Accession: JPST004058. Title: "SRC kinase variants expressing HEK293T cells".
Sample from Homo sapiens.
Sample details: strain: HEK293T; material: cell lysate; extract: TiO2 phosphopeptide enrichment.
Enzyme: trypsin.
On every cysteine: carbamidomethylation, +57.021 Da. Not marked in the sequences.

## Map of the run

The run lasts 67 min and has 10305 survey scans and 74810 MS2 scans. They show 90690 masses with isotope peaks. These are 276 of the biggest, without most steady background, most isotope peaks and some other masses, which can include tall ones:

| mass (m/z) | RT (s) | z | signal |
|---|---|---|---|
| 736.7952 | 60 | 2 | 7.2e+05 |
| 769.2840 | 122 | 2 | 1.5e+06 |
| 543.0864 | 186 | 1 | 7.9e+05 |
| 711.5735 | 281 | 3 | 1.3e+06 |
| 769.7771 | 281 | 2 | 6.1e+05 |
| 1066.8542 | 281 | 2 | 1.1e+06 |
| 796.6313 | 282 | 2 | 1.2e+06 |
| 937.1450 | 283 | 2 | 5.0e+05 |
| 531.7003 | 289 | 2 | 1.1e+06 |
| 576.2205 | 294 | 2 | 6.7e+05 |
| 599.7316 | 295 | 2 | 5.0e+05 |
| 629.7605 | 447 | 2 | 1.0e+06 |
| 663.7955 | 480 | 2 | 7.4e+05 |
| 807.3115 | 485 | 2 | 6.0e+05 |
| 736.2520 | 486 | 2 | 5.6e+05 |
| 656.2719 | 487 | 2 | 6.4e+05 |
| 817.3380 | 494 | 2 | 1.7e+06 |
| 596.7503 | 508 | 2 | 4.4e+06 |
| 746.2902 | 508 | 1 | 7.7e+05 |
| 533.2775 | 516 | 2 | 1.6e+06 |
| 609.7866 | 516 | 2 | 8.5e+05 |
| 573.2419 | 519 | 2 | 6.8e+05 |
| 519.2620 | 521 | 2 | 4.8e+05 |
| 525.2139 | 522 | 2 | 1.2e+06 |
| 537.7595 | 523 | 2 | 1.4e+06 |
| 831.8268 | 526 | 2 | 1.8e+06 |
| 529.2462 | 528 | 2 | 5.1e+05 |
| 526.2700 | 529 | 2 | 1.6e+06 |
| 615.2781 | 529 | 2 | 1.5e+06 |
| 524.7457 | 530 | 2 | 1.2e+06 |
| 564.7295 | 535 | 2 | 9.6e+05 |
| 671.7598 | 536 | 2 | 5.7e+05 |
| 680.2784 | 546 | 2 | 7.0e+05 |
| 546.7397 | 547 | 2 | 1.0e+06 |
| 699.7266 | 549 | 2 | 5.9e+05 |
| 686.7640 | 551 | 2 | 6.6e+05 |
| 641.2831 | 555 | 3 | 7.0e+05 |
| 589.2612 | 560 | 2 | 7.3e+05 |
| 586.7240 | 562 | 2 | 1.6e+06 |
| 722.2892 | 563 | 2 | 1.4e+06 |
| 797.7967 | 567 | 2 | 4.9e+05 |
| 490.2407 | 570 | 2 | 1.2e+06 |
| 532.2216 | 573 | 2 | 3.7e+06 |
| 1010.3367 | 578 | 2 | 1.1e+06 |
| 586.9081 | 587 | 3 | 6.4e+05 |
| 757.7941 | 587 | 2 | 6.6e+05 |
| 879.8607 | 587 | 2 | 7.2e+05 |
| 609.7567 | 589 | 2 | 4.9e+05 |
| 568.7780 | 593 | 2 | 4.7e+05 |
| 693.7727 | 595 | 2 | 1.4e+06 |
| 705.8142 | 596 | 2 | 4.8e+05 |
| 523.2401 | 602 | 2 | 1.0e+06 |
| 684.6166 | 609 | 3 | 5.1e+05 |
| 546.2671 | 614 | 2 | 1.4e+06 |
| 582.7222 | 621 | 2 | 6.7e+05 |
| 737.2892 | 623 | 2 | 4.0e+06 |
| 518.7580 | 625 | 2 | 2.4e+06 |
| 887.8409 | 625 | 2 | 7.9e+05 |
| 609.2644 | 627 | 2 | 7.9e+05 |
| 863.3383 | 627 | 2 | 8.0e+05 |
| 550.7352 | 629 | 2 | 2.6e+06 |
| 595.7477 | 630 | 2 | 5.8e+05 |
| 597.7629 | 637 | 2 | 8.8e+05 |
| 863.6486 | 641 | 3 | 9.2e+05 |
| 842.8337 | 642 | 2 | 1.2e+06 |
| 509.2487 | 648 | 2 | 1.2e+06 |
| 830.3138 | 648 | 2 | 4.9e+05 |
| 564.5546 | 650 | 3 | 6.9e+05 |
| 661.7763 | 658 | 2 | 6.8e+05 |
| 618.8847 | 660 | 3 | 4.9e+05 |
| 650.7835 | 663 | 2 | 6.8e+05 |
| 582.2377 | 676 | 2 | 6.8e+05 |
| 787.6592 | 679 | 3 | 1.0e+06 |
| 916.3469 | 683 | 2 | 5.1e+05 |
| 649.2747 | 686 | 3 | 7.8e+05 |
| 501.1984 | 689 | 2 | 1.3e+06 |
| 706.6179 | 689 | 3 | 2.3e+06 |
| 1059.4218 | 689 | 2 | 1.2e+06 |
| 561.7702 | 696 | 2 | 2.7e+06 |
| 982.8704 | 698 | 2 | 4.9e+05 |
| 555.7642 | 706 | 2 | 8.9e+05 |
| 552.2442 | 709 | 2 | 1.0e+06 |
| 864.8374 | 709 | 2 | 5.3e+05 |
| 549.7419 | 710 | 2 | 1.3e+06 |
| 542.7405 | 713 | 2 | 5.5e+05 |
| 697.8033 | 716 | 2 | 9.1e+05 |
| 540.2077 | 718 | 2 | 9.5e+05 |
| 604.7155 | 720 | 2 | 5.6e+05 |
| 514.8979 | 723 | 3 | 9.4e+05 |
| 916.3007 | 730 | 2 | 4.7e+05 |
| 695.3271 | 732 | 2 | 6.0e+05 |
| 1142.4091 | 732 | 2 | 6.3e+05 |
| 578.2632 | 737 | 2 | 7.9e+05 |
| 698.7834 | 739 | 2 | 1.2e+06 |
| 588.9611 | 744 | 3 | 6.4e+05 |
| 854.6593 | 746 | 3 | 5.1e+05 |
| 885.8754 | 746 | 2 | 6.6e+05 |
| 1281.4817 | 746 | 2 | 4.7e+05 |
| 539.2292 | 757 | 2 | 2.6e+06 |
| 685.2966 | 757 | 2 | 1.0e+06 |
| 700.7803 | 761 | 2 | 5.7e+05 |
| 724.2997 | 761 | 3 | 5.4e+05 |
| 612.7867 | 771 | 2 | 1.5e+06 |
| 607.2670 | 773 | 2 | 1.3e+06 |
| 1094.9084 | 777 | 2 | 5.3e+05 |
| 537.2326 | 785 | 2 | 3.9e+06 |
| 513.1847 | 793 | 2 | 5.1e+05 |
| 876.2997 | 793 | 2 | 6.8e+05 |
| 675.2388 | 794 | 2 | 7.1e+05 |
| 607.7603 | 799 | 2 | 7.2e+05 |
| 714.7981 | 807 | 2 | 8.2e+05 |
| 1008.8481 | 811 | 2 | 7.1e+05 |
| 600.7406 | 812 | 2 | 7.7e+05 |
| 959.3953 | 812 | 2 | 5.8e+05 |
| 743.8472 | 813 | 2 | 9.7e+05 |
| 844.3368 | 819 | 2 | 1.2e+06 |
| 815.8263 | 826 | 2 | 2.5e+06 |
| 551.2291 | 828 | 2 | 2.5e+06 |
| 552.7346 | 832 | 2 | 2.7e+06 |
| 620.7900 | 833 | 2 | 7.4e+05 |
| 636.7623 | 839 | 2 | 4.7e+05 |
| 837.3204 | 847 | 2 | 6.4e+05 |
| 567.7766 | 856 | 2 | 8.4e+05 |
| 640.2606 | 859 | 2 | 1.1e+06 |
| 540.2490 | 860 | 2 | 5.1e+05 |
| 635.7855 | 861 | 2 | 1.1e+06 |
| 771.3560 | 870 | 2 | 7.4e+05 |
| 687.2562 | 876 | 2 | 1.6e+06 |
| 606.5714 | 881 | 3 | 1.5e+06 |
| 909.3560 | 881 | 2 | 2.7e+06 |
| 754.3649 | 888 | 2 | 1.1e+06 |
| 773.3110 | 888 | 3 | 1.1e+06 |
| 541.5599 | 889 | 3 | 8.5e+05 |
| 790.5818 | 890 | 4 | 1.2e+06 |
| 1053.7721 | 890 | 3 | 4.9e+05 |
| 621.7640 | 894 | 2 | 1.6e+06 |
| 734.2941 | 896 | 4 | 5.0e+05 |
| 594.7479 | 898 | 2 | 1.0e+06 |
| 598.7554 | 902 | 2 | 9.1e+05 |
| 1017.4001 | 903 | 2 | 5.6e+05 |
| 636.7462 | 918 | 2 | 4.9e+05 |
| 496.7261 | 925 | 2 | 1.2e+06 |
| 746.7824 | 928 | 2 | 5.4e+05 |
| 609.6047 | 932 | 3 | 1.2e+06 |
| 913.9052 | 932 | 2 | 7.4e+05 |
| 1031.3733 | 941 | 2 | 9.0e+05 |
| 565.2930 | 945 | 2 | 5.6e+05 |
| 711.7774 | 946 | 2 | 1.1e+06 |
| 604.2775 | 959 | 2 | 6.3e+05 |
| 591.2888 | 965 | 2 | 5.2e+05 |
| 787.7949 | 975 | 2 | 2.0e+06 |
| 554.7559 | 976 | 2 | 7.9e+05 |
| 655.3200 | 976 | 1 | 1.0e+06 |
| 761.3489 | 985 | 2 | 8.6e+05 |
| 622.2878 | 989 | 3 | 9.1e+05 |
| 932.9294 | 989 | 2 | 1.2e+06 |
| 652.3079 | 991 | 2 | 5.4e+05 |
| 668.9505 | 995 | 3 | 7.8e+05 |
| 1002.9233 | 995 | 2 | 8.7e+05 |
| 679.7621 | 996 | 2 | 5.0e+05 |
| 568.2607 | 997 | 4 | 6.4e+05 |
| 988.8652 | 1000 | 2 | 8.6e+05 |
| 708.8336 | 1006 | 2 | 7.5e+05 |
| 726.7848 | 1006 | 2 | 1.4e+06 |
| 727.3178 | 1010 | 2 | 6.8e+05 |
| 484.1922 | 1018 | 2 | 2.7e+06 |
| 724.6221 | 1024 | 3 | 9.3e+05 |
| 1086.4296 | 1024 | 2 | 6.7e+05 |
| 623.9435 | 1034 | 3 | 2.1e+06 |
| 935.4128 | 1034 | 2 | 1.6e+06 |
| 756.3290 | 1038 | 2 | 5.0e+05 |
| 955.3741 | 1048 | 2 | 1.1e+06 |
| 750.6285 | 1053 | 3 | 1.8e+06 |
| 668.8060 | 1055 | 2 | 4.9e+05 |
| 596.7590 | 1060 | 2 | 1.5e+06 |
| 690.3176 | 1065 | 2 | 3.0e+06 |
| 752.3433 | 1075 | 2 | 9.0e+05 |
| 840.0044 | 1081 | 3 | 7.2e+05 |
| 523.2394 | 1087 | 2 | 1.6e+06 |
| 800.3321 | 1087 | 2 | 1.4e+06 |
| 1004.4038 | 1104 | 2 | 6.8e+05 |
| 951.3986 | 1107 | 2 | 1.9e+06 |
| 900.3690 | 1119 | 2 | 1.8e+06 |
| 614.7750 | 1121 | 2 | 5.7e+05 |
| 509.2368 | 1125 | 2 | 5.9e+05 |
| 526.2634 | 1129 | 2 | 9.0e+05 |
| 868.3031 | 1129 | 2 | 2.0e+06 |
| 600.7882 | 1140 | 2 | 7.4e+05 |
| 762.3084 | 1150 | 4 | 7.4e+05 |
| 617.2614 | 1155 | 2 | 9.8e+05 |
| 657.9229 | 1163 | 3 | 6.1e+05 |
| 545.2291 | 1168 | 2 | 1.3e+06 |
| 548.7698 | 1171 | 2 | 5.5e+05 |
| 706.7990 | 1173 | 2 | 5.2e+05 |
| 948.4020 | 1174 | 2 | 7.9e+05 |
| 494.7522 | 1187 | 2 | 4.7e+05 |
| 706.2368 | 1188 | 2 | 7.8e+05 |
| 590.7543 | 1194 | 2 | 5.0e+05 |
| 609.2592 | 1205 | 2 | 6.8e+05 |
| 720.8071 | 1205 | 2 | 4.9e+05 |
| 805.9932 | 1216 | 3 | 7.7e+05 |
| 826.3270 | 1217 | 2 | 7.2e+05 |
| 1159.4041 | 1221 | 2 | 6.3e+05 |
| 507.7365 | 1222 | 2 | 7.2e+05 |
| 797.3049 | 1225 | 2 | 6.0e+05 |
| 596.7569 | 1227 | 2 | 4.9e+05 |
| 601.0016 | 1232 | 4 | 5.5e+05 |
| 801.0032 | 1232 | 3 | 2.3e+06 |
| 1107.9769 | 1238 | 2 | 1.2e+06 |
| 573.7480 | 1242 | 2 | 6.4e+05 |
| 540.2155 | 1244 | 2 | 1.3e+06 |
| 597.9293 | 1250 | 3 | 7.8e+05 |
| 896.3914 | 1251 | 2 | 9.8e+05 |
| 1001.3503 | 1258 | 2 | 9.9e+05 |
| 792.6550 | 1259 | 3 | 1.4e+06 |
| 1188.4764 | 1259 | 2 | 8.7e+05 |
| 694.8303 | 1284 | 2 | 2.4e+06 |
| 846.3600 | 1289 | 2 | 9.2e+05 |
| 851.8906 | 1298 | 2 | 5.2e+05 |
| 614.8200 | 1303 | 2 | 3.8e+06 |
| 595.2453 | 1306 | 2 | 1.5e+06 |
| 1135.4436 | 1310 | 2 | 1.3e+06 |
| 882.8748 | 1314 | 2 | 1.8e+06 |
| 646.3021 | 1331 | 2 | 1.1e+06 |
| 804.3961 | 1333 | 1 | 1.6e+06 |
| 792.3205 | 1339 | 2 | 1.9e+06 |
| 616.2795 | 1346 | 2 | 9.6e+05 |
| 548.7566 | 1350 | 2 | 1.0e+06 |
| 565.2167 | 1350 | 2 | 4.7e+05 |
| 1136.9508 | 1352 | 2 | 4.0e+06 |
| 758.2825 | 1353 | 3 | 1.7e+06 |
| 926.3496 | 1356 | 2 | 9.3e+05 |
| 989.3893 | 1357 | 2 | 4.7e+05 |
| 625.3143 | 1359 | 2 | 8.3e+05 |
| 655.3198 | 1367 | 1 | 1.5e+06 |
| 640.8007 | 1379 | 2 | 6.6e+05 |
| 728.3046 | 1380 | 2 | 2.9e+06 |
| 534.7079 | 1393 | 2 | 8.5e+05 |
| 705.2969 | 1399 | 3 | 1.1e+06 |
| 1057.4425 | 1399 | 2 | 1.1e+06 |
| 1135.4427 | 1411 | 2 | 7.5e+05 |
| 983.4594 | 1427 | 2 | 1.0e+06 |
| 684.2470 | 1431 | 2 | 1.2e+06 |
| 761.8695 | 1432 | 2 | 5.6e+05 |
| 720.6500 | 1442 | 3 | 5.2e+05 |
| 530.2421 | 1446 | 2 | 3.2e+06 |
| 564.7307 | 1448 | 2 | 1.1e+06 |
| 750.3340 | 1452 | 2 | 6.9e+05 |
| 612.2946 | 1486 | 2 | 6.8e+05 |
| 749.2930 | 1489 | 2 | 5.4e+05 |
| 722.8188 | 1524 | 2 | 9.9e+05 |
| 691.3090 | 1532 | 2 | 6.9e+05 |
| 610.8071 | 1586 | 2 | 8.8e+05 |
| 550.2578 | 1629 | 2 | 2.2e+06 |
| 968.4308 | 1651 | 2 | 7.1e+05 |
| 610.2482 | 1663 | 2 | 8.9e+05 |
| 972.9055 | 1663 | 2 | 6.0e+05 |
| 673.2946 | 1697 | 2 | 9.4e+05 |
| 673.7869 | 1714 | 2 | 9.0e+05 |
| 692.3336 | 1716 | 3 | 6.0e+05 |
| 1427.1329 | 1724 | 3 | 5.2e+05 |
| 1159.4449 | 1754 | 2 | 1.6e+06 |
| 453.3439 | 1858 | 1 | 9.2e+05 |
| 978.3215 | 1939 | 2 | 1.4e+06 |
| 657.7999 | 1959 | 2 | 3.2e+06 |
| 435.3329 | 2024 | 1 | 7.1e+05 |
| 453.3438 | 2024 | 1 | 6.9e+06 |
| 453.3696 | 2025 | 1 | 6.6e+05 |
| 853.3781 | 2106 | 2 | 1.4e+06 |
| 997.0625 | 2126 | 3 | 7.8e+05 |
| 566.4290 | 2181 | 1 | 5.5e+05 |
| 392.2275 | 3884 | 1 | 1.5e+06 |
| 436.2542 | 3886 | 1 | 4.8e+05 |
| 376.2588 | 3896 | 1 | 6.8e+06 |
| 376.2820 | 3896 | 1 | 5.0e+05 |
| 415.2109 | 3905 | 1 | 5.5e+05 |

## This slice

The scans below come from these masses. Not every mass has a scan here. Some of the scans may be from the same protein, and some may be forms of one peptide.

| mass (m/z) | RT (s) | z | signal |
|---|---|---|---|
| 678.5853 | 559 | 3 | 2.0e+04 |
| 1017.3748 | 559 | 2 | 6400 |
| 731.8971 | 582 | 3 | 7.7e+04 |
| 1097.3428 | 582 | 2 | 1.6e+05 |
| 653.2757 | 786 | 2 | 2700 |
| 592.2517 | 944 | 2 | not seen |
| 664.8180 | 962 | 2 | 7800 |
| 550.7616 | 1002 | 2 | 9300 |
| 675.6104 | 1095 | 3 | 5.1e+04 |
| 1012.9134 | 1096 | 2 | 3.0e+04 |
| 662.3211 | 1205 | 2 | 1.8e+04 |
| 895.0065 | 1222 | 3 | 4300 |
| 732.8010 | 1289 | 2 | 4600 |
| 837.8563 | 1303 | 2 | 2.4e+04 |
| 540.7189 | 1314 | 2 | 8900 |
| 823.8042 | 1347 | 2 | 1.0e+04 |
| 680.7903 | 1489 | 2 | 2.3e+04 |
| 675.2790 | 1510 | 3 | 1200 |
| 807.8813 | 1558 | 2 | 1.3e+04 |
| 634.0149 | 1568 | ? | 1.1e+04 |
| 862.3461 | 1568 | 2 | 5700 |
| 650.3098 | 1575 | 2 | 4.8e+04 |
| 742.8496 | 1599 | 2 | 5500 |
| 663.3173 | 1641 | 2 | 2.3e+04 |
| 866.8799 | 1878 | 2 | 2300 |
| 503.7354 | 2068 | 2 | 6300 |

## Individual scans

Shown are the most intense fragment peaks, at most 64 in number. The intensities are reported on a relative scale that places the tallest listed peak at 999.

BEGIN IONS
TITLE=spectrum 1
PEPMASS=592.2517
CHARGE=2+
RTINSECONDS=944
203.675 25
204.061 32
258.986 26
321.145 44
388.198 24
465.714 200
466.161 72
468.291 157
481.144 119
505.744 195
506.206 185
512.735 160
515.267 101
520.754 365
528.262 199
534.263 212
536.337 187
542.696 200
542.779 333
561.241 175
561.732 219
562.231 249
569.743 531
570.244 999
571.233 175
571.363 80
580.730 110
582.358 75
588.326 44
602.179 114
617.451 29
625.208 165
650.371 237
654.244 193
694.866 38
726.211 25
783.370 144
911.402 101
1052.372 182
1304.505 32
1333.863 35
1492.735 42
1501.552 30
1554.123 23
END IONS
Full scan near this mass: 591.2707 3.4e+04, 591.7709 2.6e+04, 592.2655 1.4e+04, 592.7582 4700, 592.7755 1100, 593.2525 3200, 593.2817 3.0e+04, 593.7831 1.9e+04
Marked peaks: -
Ranking: none found

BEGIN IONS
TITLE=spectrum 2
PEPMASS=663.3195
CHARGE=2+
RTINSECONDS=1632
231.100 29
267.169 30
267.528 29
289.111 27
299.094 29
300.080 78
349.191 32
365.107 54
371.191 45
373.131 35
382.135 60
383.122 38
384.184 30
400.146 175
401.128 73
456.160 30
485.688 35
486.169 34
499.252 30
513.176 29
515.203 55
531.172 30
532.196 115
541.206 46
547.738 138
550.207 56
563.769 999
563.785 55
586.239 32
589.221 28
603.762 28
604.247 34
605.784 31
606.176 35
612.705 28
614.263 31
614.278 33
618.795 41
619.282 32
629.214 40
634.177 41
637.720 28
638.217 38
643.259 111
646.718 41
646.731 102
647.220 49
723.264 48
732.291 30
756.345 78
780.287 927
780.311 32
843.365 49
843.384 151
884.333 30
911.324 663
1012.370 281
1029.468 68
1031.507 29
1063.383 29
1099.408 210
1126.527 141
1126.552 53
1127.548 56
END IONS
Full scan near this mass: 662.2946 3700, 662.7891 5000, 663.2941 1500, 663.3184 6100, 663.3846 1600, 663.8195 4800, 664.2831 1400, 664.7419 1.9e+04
Marked peaks:
515.203: y(3) +PY(ph)R
586.239: y(4) +A
643.259: y(5) +G
756.345: y(6) +L
843.384: y(7) +S
1029.468: y(9) +SV
1126.527: y(10) +P
563.769: y(10)++
384.184: b(4)
401.128: y(2)-NH3
618.795: y(11)-H2O++
619.282: y(11)-NH3++
371.191: internal PSVS
Ranking:
#1 AQPSVSLGAPY(ph)R | 99%
Source protein: RNA-binding protein 14 (RBM14, Q96PK6)

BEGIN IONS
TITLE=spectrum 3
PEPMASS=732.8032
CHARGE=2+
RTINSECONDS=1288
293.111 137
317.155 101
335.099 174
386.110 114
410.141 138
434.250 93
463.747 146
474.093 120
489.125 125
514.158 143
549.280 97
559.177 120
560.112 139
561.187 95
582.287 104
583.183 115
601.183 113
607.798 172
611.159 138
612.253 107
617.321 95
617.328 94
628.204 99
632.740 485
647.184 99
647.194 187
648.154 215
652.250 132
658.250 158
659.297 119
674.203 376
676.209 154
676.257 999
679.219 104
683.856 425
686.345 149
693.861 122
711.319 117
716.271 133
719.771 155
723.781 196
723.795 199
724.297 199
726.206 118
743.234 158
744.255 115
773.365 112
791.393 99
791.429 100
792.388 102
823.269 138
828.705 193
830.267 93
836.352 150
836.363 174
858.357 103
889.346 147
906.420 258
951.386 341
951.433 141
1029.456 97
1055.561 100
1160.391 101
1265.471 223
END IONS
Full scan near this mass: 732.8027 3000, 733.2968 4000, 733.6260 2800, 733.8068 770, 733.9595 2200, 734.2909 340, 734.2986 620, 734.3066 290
Marked peaks:
617.328: y(5)
791.393: y(7) +SS
906.420: y(8) +D
632.740: y(10)++ +DY(ph)
676.257: y(11)++ +S
559.177: b(4)
674.203: b(5) +D
686.345: y(6)-H2O
773.365: y(7)-H2O
743.234: b(6)-H2O
830.267: b(7)-H2O
723.795: p-H2O++
724.297: p-NH3++
474.093: internal DY(ph)D
Ranking:
#1 LSDY(ph)DSSEEAIR | 90%
Source protein: Superkiller complex protein 3 (SKIC3, Q6PGP7)

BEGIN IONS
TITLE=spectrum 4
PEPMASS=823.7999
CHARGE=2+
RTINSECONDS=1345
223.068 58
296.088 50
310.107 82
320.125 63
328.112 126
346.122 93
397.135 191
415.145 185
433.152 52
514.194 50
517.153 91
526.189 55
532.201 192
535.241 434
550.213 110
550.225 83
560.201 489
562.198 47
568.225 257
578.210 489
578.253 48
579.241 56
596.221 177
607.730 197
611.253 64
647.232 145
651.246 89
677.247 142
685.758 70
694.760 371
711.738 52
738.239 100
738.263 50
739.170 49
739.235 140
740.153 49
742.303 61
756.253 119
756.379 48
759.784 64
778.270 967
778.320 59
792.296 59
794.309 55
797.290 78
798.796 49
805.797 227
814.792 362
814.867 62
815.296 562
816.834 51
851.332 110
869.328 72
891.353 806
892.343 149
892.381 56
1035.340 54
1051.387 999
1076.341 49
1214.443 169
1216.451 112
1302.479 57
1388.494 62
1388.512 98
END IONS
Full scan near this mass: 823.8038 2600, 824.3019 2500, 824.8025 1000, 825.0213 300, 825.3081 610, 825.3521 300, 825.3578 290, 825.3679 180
Marked peaks:
535.241: y(5)
778.270: y(6) +Y(ph)
891.353: y(7) +L
1051.387: y(8) +C
526.189: y(8)++
1214.443: y(9) +Y
607.730: y(9)++
651.246: y(10)++ +S
1388.512: y(11) +S
694.760: y(11)++
346.122: b(3) +EES
433.152: b(4) +S
596.221: b(5) +Y
756.253: b(6) +C
869.328: b(7) +L
685.758: y(11)-H2O++
328.112: b(3)-H2O
415.145: b(4)-H2O
578.210: b(5)-H2O
738.239: b(6)-H2O
851.332: b(7)-H2O
568.225: a(5)
814.792: p-H2O++
815.296: p-NH3++
517.153: internal CLY(ph)
Ranking:
#1 EESSYCLY(ph)DSADK | 99%
Source protein: Homeobox protein Hox-A10 (HOXA10, P31260)

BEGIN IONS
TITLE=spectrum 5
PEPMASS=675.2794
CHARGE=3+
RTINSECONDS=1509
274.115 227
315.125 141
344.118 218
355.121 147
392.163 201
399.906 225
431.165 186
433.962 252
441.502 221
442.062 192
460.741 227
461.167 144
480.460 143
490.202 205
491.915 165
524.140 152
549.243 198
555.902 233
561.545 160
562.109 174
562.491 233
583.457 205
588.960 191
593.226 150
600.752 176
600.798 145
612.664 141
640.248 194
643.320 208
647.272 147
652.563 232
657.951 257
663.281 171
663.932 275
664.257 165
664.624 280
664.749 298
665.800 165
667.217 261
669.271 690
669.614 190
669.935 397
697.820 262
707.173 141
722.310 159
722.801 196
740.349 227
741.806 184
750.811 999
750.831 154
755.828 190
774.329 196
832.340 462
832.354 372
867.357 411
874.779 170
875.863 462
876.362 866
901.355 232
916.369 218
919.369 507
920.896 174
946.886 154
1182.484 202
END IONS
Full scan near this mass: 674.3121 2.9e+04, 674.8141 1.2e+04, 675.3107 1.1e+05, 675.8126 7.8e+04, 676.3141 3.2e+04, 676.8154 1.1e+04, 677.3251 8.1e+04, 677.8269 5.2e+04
Marked peaks:
392.163: y(5)++
600.752: y(10)++
722.310: y(12)++ +NE
750.811: y(13)++ +G
832.340: y(14)++ +Y
875.863: y(15)++ +S
919.369: y(16)++ +S
274.115: b(2) +WS
315.125: y(4)-NH3++
1182.484: y(10)-H2O
741.806: y(13)-H2O++
867.357: y(15)-NH3++
916.369: b(16)-H2O++
669.271: p-H2O+++
669.614: p-NH3+++
876.362: y(15)++ 13C
Ranking:
#1 WSSYGNEATSSAHY(ph)VER | 90%
Source protein: Roquin-2 (RC3H2, Q9HBD1)

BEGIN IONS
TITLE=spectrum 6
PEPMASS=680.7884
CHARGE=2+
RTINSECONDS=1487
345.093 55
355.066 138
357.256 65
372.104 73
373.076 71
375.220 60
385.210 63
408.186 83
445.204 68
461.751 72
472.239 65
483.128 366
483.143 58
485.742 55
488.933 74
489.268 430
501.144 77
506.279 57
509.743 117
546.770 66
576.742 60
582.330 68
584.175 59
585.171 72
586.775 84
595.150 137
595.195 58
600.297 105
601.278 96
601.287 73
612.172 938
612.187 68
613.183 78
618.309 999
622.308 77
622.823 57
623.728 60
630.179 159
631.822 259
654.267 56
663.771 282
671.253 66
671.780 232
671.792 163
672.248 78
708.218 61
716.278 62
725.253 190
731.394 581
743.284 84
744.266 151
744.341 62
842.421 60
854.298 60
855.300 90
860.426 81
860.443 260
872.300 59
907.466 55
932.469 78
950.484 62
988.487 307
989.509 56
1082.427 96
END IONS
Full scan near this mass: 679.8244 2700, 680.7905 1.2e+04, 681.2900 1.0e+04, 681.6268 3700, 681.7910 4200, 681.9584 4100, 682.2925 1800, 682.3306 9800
Marked peaks:
375.220: y(3) +LDK
489.268: y(4) +N
618.309: y(5) +E
731.394: y(6) +I
860.443: y(7) +E
988.487: y(8) +Q
373.076: b(2) +EY(ph)
501.144: b(3) +Q
630.179: b(4) +E
872.300: b(6) +IE
472.239: y(4)-NH3
600.297: y(5)-H2O
601.287: y(5)-NH3
842.421: y(7)-H2O
485.742: y(8)-H2O++
355.066: b(2)-H2O
483.128: b(3)-H2O
612.172: b(4)-H2O
725.253: b(5)-H2O
854.298: b(6)-H2O
1082.427: b(8)-NH3
671.780: p-H2O++
Ranking:
#1 EY(ph)QEIENLDK | 99%
Source protein: ASNSD1 upstream open reading frame protein (ASDURF, L0R819)

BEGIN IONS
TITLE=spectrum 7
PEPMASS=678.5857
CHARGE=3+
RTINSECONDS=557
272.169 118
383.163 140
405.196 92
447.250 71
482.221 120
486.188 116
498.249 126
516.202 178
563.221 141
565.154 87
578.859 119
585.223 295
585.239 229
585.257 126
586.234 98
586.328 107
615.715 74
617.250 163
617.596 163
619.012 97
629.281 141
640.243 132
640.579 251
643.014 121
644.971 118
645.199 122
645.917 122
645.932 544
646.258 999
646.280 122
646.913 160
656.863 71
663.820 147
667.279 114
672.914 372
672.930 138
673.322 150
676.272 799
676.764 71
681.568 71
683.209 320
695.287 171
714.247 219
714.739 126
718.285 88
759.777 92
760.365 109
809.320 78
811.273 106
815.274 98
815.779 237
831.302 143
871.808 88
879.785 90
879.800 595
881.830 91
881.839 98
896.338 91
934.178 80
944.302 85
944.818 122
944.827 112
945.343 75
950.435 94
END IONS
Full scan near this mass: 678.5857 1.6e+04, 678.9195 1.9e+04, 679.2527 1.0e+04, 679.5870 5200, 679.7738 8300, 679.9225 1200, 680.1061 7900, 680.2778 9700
Marked peaks:
405.196: y(3) +EEK
809.320: y(7)
563.221: y(9)++ +RC
676.272: y(11)++ +PE
759.777: y(12)++ +S(ph)
640.243: y(15)+++ +RED
516.202: b(4)
683.209: b(5) +S(ph)
714.247: b(11)++
815.274: b(13)++ +SD
879.800: b(14)++ +E
944.302: b(15)++ +E
667.279: y(11)-H2O++
383.163: b(3)-H2O
585.223: b(5)-H3PO4
645.932: p-H3PO4+++
672.914: p-NH3+++
640.579: y(15)+++ 13C
Ranking:
#1 DREDS(ph)PERCSDSDEEK | 99%
Source protein: Clathrin interactor 1 (CLINT1, Q14677)

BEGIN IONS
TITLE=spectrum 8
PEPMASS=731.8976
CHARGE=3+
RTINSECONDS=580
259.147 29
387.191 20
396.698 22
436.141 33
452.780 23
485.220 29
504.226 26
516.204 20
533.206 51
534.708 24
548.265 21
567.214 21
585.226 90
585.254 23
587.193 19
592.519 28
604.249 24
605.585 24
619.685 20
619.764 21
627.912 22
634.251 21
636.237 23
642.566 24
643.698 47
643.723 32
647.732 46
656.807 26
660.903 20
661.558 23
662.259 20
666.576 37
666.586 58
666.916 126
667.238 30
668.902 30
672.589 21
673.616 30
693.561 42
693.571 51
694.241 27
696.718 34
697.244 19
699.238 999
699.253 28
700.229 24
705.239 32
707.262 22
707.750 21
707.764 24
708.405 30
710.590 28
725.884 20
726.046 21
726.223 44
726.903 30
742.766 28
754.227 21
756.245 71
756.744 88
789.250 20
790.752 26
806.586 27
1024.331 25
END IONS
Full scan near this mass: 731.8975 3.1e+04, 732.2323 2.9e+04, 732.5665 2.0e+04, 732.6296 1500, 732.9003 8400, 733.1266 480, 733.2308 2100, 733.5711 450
Marked peaks:
756.245: y(11)++
516.204: b(4)
533.206: b(8)++
696.718: b(10)++ +CS(ph)
754.227: b(11)++ +D
387.191: y(3)-H2O
436.141: y(7)-H3PO4++
707.262: y(11)-H3PO4++
790.752: y(12)-H3PO4++
585.226: b(5)-H3PO4
647.732: b(10)-H3PO4++
705.239: b(11)-H3PO4++
699.238: p-H3PO4+++
725.884: p-H2O+++
726.223: p-NH3+++
707.764: y(11)-H3PO4++ 13C
756.744: y(11)++ 13C
Ranking:
#1 DREDS(ph)PERCS(ph)DS(ph)DEEK | 85%
Source protein: Clathrin interactor 1 (CLINT1, Q14677)

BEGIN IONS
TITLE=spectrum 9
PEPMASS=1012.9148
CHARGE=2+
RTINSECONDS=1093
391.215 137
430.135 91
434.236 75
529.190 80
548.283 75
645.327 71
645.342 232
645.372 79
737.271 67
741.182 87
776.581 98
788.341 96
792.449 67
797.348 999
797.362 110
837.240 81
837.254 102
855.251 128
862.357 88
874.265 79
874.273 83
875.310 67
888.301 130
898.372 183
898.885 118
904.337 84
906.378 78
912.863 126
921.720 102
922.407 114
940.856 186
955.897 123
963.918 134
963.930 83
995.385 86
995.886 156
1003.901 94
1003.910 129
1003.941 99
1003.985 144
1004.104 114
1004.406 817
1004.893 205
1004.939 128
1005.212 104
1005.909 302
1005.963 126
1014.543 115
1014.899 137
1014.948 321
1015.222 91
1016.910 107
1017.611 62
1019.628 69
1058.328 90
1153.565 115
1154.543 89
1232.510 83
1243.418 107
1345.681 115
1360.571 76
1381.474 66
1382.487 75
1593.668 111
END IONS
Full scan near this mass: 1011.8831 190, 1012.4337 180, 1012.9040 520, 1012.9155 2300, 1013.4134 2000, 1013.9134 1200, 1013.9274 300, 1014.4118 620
Marked peaks:
434.236: y(3) +TWK
548.283: y(4) +N
645.342: y(5) +P
1593.668: y(13)
797.348: y(13)++
898.372: y(15)++ +SD
955.897: y(16)++ +D
529.190: b(5)
1058.328: b(9)
1243.418: b(11) +QG
788.341: y(13)-H2O++
855.251: b(7)-H2O
963.918: p-H3PO4++
1003.901: p-H2O++
1004.406: p-NH3++
Ranking:
#1 NDSDPTY(ph)GQQGHPNTWK | 99%
Source protein: Lipoma-preferred partner (LPP, Q93052)

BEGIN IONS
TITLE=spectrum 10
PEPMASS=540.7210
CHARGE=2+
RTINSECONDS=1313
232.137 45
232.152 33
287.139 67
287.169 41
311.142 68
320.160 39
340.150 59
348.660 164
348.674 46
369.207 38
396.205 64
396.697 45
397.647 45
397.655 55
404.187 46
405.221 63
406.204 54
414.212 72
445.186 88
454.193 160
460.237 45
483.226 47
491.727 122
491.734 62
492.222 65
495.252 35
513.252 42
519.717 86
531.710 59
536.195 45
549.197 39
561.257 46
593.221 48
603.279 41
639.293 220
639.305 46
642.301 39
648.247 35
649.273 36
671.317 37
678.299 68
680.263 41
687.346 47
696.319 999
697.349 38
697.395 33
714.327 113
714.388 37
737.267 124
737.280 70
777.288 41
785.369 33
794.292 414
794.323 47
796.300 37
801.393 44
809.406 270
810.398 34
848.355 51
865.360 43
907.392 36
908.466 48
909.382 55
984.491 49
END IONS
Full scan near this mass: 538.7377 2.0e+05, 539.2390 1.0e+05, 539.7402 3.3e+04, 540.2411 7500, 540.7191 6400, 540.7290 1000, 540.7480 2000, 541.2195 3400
Marked peaks:
232.137: y(2) +GR
536.195: y(4) +S(ph)H
593.221: y(5) +G
680.263: y(6) +S
737.267: y(7) +G
794.292: y(8) +G
397.647: y(8)++
907.392: y(9) +L
454.193: y(9)++
287.139: b(2) +(ac)-ML
495.252: y(5)-H3PO4
639.293: y(7)-H3PO4
696.319: y(8)-H3PO4
348.660: y(8)-H3PO4++
809.406: y(9)-H3PO4
445.186: y(9)-H2O++
491.727: p-H3PO4++
531.710: p-H2O++
Ranking:
#1 (ac)-MLGGSGS(ph)HGR | 85%
#2 (ac)-MLGGS(ph)GSHGR | 10%
Positional isomers that this scan does not fully resolve.
Source protein: Isoform 3 of Caldesmon (CALD1, Q05682-3)

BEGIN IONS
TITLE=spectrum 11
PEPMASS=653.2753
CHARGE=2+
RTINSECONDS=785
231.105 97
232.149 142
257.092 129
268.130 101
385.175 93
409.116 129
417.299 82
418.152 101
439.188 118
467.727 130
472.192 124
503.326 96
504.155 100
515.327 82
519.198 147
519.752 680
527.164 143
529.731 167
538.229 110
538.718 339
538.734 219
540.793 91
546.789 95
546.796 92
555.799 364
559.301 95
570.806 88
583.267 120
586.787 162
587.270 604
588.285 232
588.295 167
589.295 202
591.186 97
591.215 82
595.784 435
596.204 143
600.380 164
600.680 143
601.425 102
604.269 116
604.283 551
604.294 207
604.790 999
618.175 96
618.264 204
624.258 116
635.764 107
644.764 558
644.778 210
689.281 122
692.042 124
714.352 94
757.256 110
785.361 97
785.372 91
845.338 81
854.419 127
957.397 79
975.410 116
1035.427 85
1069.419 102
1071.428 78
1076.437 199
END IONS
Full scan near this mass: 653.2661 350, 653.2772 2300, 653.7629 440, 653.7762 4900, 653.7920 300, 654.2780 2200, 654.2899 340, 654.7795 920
Marked peaks: -
Ranking: unidentified

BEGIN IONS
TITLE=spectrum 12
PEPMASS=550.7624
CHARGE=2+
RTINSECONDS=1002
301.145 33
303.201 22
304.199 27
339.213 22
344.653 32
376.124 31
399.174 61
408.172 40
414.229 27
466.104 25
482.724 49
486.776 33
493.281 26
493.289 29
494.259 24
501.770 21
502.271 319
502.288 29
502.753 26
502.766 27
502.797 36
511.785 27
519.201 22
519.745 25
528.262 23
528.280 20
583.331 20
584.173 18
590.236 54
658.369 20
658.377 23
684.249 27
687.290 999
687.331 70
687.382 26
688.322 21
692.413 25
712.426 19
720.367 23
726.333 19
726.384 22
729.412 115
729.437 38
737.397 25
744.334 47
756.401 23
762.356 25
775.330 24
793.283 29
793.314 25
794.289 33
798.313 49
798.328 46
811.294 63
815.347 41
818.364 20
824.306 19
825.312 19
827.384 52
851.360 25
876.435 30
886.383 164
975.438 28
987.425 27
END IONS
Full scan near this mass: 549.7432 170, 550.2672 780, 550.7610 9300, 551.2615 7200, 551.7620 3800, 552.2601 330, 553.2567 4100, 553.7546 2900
Marked peaks:
519.201: y(3) +TY(ph)R
590.236: y(4) +A
687.290: y(5) +P
815.347: y(6) +Q
408.172: y(6)++
886.383: y(7) +A
987.425: y(8) +T
414.229: b(4)
798.313: y(6)-NH3
399.174: y(6)-H2O++
493.281: b(5)-H2O
494.259: b(5)-NH3
501.770: p-H3PO4++
Ranking:
#1 LTAQPATY(ph)R | 99%
Source protein: RNA-binding protein 14 (RBM14, Q96PK6)

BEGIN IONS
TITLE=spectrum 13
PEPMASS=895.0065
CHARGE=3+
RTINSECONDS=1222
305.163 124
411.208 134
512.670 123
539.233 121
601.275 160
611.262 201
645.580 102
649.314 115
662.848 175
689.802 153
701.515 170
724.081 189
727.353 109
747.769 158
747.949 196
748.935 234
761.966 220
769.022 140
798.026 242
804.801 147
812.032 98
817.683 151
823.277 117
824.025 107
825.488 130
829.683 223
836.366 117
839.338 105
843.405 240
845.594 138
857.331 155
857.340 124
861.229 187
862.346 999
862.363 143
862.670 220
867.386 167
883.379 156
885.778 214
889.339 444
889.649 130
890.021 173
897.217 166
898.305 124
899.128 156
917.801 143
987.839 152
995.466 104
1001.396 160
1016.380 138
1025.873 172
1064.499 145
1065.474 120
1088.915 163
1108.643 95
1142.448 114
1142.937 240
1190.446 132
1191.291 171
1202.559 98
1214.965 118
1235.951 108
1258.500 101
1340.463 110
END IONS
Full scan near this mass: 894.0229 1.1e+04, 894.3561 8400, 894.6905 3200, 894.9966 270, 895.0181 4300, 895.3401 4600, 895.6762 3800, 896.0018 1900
Marked peaks:
1064.499: y(9)
601.275: y(10)++ +H
917.801: b(15)++
1190.446: b(20)++
649.314: y(11)-NH3++
1142.937: y(19)-H2O++
1214.965: y(21)-H3PO4++
411.208: b(4)-H3PO4
823.277: b(7)-NH3
857.340: b(8)-H3PO4
512.670: b(9)-H3PO4++
804.801: b(14)-H3PO4++
1016.380: b(17)-NH3++
862.346: p-H3PO4+++
889.339: p-NH3+++
Ranking:
#1 RGS(ph)QSDEDS(ph)CSLHSQTLSEDER | 35%
#2 RGSQS(ph)DEDS(ph)CSLHSQTLSEDER | 30%
#3 RGS(ph)QSDEDSCS(ph)LHSQTLSEDER | 10%
#4 RGSQS(ph)DEDSCS(ph)LHSQTLSEDER | 10%
Positional isomers that this scan does not fully resolve.
Source protein: BLOC-2 complex member HPS5 (HPS5, Q9UPZ3)

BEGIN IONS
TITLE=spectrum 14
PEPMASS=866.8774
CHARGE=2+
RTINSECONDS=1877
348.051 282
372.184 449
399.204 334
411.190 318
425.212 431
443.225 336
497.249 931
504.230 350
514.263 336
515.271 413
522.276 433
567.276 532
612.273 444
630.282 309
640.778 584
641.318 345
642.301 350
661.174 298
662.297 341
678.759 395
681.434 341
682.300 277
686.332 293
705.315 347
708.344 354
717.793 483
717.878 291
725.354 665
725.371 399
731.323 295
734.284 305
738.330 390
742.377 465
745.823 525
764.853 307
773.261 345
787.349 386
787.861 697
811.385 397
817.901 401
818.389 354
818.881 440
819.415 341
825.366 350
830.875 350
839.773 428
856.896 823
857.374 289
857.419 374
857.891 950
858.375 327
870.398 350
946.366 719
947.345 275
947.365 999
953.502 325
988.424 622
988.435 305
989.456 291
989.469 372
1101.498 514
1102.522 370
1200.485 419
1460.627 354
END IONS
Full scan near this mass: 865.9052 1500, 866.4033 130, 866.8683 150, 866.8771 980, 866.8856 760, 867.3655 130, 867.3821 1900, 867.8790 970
Marked peaks:
734.284: y(5)
946.366: y(7) +PD
411.190: b(4)
717.793: y(11)-NH3++
817.901: p-H3PO4++
858.375: p-NH3++
Ranking:
#1 (pyro)-QGLETFKPDY(ph)SEQK | 50%
#2 (pyro)-QGLETFKPDYS(ph)EQK | 10%
#3 MFT(ph)QRGTMTRHMR | 10%
Source protein: FMR1-interacting protein NUFIP2 (NUFIP2, Q7Z417), if the peptide is right

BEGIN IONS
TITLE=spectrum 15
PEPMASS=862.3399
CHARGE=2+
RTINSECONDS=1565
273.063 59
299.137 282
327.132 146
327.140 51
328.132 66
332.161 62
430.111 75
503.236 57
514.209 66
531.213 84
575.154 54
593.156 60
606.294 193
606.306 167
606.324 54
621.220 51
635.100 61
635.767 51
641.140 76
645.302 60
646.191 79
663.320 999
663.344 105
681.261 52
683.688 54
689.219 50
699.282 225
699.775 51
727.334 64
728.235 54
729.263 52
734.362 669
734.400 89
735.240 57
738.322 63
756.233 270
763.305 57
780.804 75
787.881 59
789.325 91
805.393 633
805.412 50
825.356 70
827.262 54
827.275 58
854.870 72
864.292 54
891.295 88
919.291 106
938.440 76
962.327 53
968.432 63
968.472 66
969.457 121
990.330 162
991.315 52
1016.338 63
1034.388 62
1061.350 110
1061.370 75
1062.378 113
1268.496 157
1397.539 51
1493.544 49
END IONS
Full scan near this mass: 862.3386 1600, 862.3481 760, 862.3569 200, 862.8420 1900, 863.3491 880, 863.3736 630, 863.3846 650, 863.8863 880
Marked peaks:
606.294: y(6)
663.320: y(7) +G
332.161: y(7)++
734.362: y(8) +A
805.393: y(9) +A
968.472: y(10) +Y
1268.496: y(12) +GY(ph)
1397.539: y(13) +E
699.282: y(13)++
780.804: y(14)++ +Y
327.132: b(2) +YY
756.233: b(5) +EGY(ph)
919.291: b(6) +Y
990.330: b(7) +A
1061.370: b(8) +A
299.137: a(2)
728.235: a(5)
891.295: a(6)
962.327: a(7)
Ranking:
#1 YYEGY(ph)YAAGPGYGGR | 90%
Source protein: Lipoma-preferred partner (LPP, Q93052)

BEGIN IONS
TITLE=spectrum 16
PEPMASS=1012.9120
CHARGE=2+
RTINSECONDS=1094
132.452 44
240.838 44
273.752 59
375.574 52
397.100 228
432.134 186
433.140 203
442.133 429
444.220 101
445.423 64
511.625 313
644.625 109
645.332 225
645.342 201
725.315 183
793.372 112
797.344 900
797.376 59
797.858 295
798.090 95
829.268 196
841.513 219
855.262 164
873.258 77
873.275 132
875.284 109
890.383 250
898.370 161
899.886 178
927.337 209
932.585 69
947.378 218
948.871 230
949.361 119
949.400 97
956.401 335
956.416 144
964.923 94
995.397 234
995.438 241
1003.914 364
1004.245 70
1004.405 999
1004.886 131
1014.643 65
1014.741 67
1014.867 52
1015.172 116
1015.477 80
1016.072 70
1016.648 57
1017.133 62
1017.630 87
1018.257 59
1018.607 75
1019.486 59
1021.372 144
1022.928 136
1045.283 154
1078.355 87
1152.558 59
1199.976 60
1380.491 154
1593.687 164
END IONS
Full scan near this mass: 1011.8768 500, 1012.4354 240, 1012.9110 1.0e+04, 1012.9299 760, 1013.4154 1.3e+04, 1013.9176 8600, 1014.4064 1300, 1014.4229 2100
Same precursor as scan 9 and at about the same time. Shared peaks include that scan's y(5), y(13), y(13)++ and y(15)++.
Marked peaks:
645.332: y(5)
1152.558: y(10)
1593.687: y(13) +PTY(ph)
797.344: y(13)++
898.370: y(15)++ +SD
432.134: b(4)
873.258: b(7) +PTY(ph)
1380.491: b(12)
947.378: y(16)-NH3++
855.262: b(7)-H2O
1003.914: p-H2O++
1004.405: p-NH3++
442.133: internal PTY(ph)
Ranking:
#1 NDSDPTY(ph)GQQGHPNTWK | 90%
Source protein: Lipoma-preferred partner (LPP, Q93052)

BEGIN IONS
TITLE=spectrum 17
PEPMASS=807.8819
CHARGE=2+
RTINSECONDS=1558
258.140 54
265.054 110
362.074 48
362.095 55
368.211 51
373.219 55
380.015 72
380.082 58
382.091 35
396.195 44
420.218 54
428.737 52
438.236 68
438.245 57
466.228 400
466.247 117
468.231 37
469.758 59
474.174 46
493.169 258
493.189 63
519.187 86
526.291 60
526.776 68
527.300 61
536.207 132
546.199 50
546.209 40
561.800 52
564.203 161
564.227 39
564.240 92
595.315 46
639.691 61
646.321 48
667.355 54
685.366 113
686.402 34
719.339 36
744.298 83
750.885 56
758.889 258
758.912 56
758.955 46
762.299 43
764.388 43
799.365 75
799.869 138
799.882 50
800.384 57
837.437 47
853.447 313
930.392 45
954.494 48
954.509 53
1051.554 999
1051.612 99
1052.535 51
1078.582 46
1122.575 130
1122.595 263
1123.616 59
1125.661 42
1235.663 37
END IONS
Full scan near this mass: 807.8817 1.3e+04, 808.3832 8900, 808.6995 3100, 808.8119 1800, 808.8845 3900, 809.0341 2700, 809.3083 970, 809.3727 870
Marked peaks:
373.219: y(3) +TPR
685.366: y(6) +PQS
853.447: y(8) +PA
954.494: y(9) +T
1051.554: y(10) +P
1122.595: y(11) +A
561.800: y(11)++
1235.663: y(12) +L
265.054: b(2) +S(ph)P
380.082: b(3) +D
493.169: b(4) +L
564.203: b(5) +A
762.299: b(7) +PT
930.392: b(9) +PA
667.355: y(6)-H2O
362.074: b(3)-H2O
466.228: b(5)-H3PO4
546.199: b(5)-H2O
744.298: b(7)-H2O
536.207: a(5)
758.889: p-H3PO4++
799.365: p-NH3++
799.869: p-NH3++ 13C
Ranking:
#1 S(ph)PDLAPTPAPQSTPR | 99%
Source protein: Eukaryotic translation initiation factor 2A (EIF2A, Q9BY44)

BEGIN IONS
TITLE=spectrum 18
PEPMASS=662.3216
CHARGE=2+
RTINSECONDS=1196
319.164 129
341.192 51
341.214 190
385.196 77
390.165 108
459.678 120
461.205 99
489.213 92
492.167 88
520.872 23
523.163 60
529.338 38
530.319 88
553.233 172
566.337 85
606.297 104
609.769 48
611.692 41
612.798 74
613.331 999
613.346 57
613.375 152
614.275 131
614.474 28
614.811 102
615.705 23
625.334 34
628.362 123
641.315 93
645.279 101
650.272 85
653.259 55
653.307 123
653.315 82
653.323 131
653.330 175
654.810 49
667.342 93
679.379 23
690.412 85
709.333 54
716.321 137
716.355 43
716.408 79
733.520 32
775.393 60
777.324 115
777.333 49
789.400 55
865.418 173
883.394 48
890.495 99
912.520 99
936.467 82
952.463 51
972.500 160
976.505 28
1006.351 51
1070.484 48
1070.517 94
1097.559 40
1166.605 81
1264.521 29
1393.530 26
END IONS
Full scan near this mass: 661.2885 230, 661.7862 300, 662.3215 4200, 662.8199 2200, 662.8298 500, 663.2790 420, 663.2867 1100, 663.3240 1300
Marked peaks:
319.164: y(3) +GDK
628.362: y(6) +VPL
1070.484: y(10)
341.192: b(3) +RPS
972.500: y(10)-H3PO4
777.333: b(7)-H2O
613.331: p-H3PO4++
653.315: p-H2O++
Ranking:
#1 RPSS(ph)TSVPLGDK | 35%
#2 RPSSTS(ph)VPLGDK | 30%
#3 RPSST(ph)SVPLGDK | 20%
Positional isomers that this scan does not fully resolve.
Source protein: Nuclear distribution protein nudE homolog 1 (NDE1, Q9NXR1)

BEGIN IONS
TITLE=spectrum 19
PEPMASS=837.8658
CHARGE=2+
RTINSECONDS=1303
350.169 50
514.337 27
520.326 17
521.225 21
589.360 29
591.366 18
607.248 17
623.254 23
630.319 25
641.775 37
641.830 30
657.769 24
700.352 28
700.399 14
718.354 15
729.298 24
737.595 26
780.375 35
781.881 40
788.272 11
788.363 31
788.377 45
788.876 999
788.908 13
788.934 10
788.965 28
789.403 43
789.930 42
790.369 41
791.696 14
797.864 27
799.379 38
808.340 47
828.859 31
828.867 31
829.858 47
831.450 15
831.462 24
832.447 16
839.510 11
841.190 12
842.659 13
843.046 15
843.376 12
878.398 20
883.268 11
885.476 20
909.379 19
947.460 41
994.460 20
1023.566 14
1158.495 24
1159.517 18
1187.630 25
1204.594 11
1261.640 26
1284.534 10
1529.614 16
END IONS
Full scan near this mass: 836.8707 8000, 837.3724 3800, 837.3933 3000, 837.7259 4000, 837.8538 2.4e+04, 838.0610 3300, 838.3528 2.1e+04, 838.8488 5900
Marked peaks:
607.248: y(5)
878.398: y(8) +IAS
1158.495: y(10) +LS(ph)
630.319: b(6)
1284.534: b(12)
350.169: b(7)-H3PO4++
788.876: p-H3PO4++
828.859: p-H2O++
Ranking:
#1 RASSDLS(ph)IASSEEDK | 85%
Source protein: STE20-like serine/threonine-protein kinase (SLK, Q9H2G2)

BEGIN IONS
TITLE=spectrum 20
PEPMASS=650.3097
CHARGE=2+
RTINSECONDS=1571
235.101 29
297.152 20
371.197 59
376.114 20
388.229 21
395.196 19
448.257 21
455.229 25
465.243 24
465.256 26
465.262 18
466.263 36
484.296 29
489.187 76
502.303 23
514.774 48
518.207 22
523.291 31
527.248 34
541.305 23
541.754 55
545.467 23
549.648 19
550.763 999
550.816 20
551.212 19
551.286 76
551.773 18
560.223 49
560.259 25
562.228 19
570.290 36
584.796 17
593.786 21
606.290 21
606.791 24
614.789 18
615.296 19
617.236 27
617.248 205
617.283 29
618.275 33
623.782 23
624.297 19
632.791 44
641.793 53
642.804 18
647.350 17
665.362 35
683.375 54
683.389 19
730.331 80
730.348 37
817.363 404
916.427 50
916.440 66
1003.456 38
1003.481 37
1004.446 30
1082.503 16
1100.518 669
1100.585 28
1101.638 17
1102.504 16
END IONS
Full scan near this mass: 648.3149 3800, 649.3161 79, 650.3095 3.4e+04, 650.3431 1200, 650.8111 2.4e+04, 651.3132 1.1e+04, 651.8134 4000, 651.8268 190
Marked peaks:
489.187: y(3) +AY(ph)R
560.223: y(4) +A
617.248: y(5) +G
730.331: y(6) +L
817.363: y(7) +S
916.427: y(8) +V
1003.456: y(9) +S
1100.518: y(10) +P
550.763: y(10)++
614.789: y(11)++ +Q
570.290: b(6)
683.375: b(7) +L
1082.503: y(10)-H2O
541.754: y(10)-H2O++
465.243: b(5)-H2O
665.362: b(7)-H2O
641.793: p-NH3++
371.197: internal PSVS
615.296: y(11)++ 13C
Ranking:
#1 AQPSVSLGAAY(ph)R | 99%
Source protein: RNA-binding protein 14 (RBM14, Q96PK6)

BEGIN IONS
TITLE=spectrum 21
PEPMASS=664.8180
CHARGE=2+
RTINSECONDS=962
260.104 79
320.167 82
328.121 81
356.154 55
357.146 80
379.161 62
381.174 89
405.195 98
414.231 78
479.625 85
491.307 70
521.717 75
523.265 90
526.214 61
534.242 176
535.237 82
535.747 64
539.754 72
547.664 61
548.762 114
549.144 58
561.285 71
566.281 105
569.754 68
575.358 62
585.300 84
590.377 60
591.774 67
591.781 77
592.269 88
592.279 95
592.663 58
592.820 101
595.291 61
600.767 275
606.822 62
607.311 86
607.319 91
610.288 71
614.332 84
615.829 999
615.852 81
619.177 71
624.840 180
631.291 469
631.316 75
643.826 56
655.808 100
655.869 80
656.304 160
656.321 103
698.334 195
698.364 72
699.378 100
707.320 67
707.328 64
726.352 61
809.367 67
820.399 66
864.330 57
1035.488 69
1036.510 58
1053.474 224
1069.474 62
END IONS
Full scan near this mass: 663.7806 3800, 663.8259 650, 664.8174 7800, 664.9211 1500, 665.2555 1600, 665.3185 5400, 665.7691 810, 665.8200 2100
Marked peaks:
405.195: y(3) +EEK
534.242: y(4) +E
631.291: y(5) +P
600.767: y(9)++
698.334: b(5)
1053.474: b(8) +PEE
591.774: b(9)++ +E
615.829: p-H3PO4++
655.808: p-H2O++
656.304: p-NH3++
592.279: b(9)++ 13C
Ranking:
#1 KRS(ph)FVPEEEK | 99%
Source protein: PHD finger protein 14 (PHF14, O94880)

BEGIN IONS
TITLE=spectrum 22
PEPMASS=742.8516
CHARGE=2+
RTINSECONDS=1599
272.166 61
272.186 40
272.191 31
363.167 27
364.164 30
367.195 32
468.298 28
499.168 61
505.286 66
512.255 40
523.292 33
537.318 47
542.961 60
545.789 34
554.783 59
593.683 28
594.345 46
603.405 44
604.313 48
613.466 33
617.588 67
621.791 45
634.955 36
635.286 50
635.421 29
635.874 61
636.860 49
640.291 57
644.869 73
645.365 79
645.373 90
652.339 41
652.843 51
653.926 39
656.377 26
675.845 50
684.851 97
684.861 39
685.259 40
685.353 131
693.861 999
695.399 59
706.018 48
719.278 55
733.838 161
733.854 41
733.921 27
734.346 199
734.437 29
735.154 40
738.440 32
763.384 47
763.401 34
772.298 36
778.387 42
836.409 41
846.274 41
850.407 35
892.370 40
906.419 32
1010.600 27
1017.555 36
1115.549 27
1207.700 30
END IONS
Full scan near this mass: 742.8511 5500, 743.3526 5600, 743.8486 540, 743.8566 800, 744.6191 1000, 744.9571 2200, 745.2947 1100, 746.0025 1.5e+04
Marked peaks:
468.298: y(4)
635.286: y(5) +S(ph)
763.384: y(6) +K
652.339: y(12)++
850.407: b(8)
537.318: y(5)-H3PO4
505.286: y(10)-H3PO4++
367.195: b(4)-H3PO4
1115.549: b(11)-H3PO4
693.861: p-H3PO4++
733.838: p-H2O++
734.346: p-NH3++
652.843: y(12)++ 13C
Ranking:
#1 T(ph)PVSGSLKS(ph)PVPR | 99%
Source protein: THO complex subunit 2 (THOC2, Q8NI27)

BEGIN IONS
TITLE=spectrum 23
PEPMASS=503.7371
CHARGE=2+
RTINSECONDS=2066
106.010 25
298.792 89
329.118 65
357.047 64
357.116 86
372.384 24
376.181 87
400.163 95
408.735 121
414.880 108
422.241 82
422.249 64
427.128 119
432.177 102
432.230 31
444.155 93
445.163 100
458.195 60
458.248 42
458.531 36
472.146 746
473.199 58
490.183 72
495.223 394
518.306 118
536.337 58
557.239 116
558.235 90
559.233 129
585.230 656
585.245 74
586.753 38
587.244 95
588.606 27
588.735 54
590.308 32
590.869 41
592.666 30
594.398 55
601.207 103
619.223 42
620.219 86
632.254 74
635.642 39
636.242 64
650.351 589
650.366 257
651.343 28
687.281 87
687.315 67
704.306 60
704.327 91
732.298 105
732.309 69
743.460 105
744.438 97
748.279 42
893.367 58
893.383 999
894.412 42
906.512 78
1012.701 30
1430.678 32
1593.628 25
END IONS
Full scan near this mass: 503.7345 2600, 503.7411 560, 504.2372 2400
Marked peaks:
422.241: y(3) +FQK
650.351: y(5) +DI
893.383: y(6) +Y(ph)
357.116: b(2) +IY(ph)
472.146: b(3) +D
585.230: b(4) +I
732.298: b(5) +F
518.306: y(4)-NH3
444.155: a(3)
557.239: a(4)
704.306: a(5)
495.223: p-NH3++
Ranking:
#1 IY(ph)DIFQK | 75%
#2 IY(ph)DLFQK | 10%
The I/L forms fit the peaks equally well.
Source protein: Eukaryotic initiation factor 4A-I (EIF4A1, P60842) (or a close relative)

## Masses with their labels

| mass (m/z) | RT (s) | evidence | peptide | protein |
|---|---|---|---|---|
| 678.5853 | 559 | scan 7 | DREDS(ph)PERCSDSDEEK | CLINT1 |
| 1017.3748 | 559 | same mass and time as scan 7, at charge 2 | DREDS(ph)PERCSDSDEEK | CLINT1 |
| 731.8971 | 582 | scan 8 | DREDS(ph)PERCS(ph)DS(ph)DEEK | CLINT1 |
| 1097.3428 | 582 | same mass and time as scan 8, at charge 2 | DREDS(ph)PERCS(ph)DS(ph)DEEK | CLINT1 |
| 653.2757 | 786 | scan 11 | unknown | - |
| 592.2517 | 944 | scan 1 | unknown | - |
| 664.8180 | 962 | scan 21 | KRS(ph)FVPEEEK | PHF14 |
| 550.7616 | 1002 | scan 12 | LTAQPATY(ph)R | RBM14 |
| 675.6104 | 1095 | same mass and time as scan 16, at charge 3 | NDSDPTY(ph)GQQGHPNTWK | LPP |
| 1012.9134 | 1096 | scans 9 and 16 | NDSDPTY(ph)GQQGHPNTWK | LPP |
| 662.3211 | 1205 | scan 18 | RPSS(ph)TSVPLGDK (site uncertain) | NDE1 |
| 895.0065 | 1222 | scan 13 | RGS(ph)QSDEDS(ph)CSLHSQTLSEDER (site uncertain) | HPS5 |
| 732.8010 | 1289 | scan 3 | LSDY(ph)DSSEEAIR | SKIC3 |
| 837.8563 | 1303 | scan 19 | RASSDLS(ph)IASSEEDK | SLK |
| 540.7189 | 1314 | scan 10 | (ac)-MLGGSGS(ph)HGR (site uncertain) | CALD1 |
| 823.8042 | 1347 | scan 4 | EESSYCLY(ph)DSADK | HOXA10 |
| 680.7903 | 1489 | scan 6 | EY(ph)QEIENLDK | ASDURF |
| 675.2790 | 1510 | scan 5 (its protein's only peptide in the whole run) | WSSYGNEATSSAHY(ph)VER | RC3H2 (rests on one peptide) |
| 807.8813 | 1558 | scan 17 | S(ph)PDLAPTPAPQSTPR | EIF2A |
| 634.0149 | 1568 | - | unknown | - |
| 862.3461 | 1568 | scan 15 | YYEGY(ph)YAAGPGYGGR | LPP |
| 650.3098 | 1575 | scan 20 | AQPSVSLGAAY(ph)R | RBM14 |
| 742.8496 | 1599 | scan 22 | T(ph)PVSGSLKS(ph)PVPR | THOC2 |
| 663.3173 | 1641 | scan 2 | AQPSVSLGAPY(ph)R | RBM14 |
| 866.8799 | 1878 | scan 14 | (pyro)-QGLETFKPDY(ph)SEQK (uncertain) | NUFIP2, if the peptide is right |
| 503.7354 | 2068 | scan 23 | IY(ph)DIFQK (I or L uncertain) | EIF4A1 (or a close relative) |

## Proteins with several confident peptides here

- Scans 2, 12 and 20: 3 peptides of RNA-binding protein 14 (RBM14, Q96PK6). These scans cover residues 230-250 and 275-286 of its 669 residues.
- Scans 9, 15 and 16: 2 peptides of Lipoma-preferred partner (LPP, Q93052). These scans cover residues 296-327 of its 612 residues.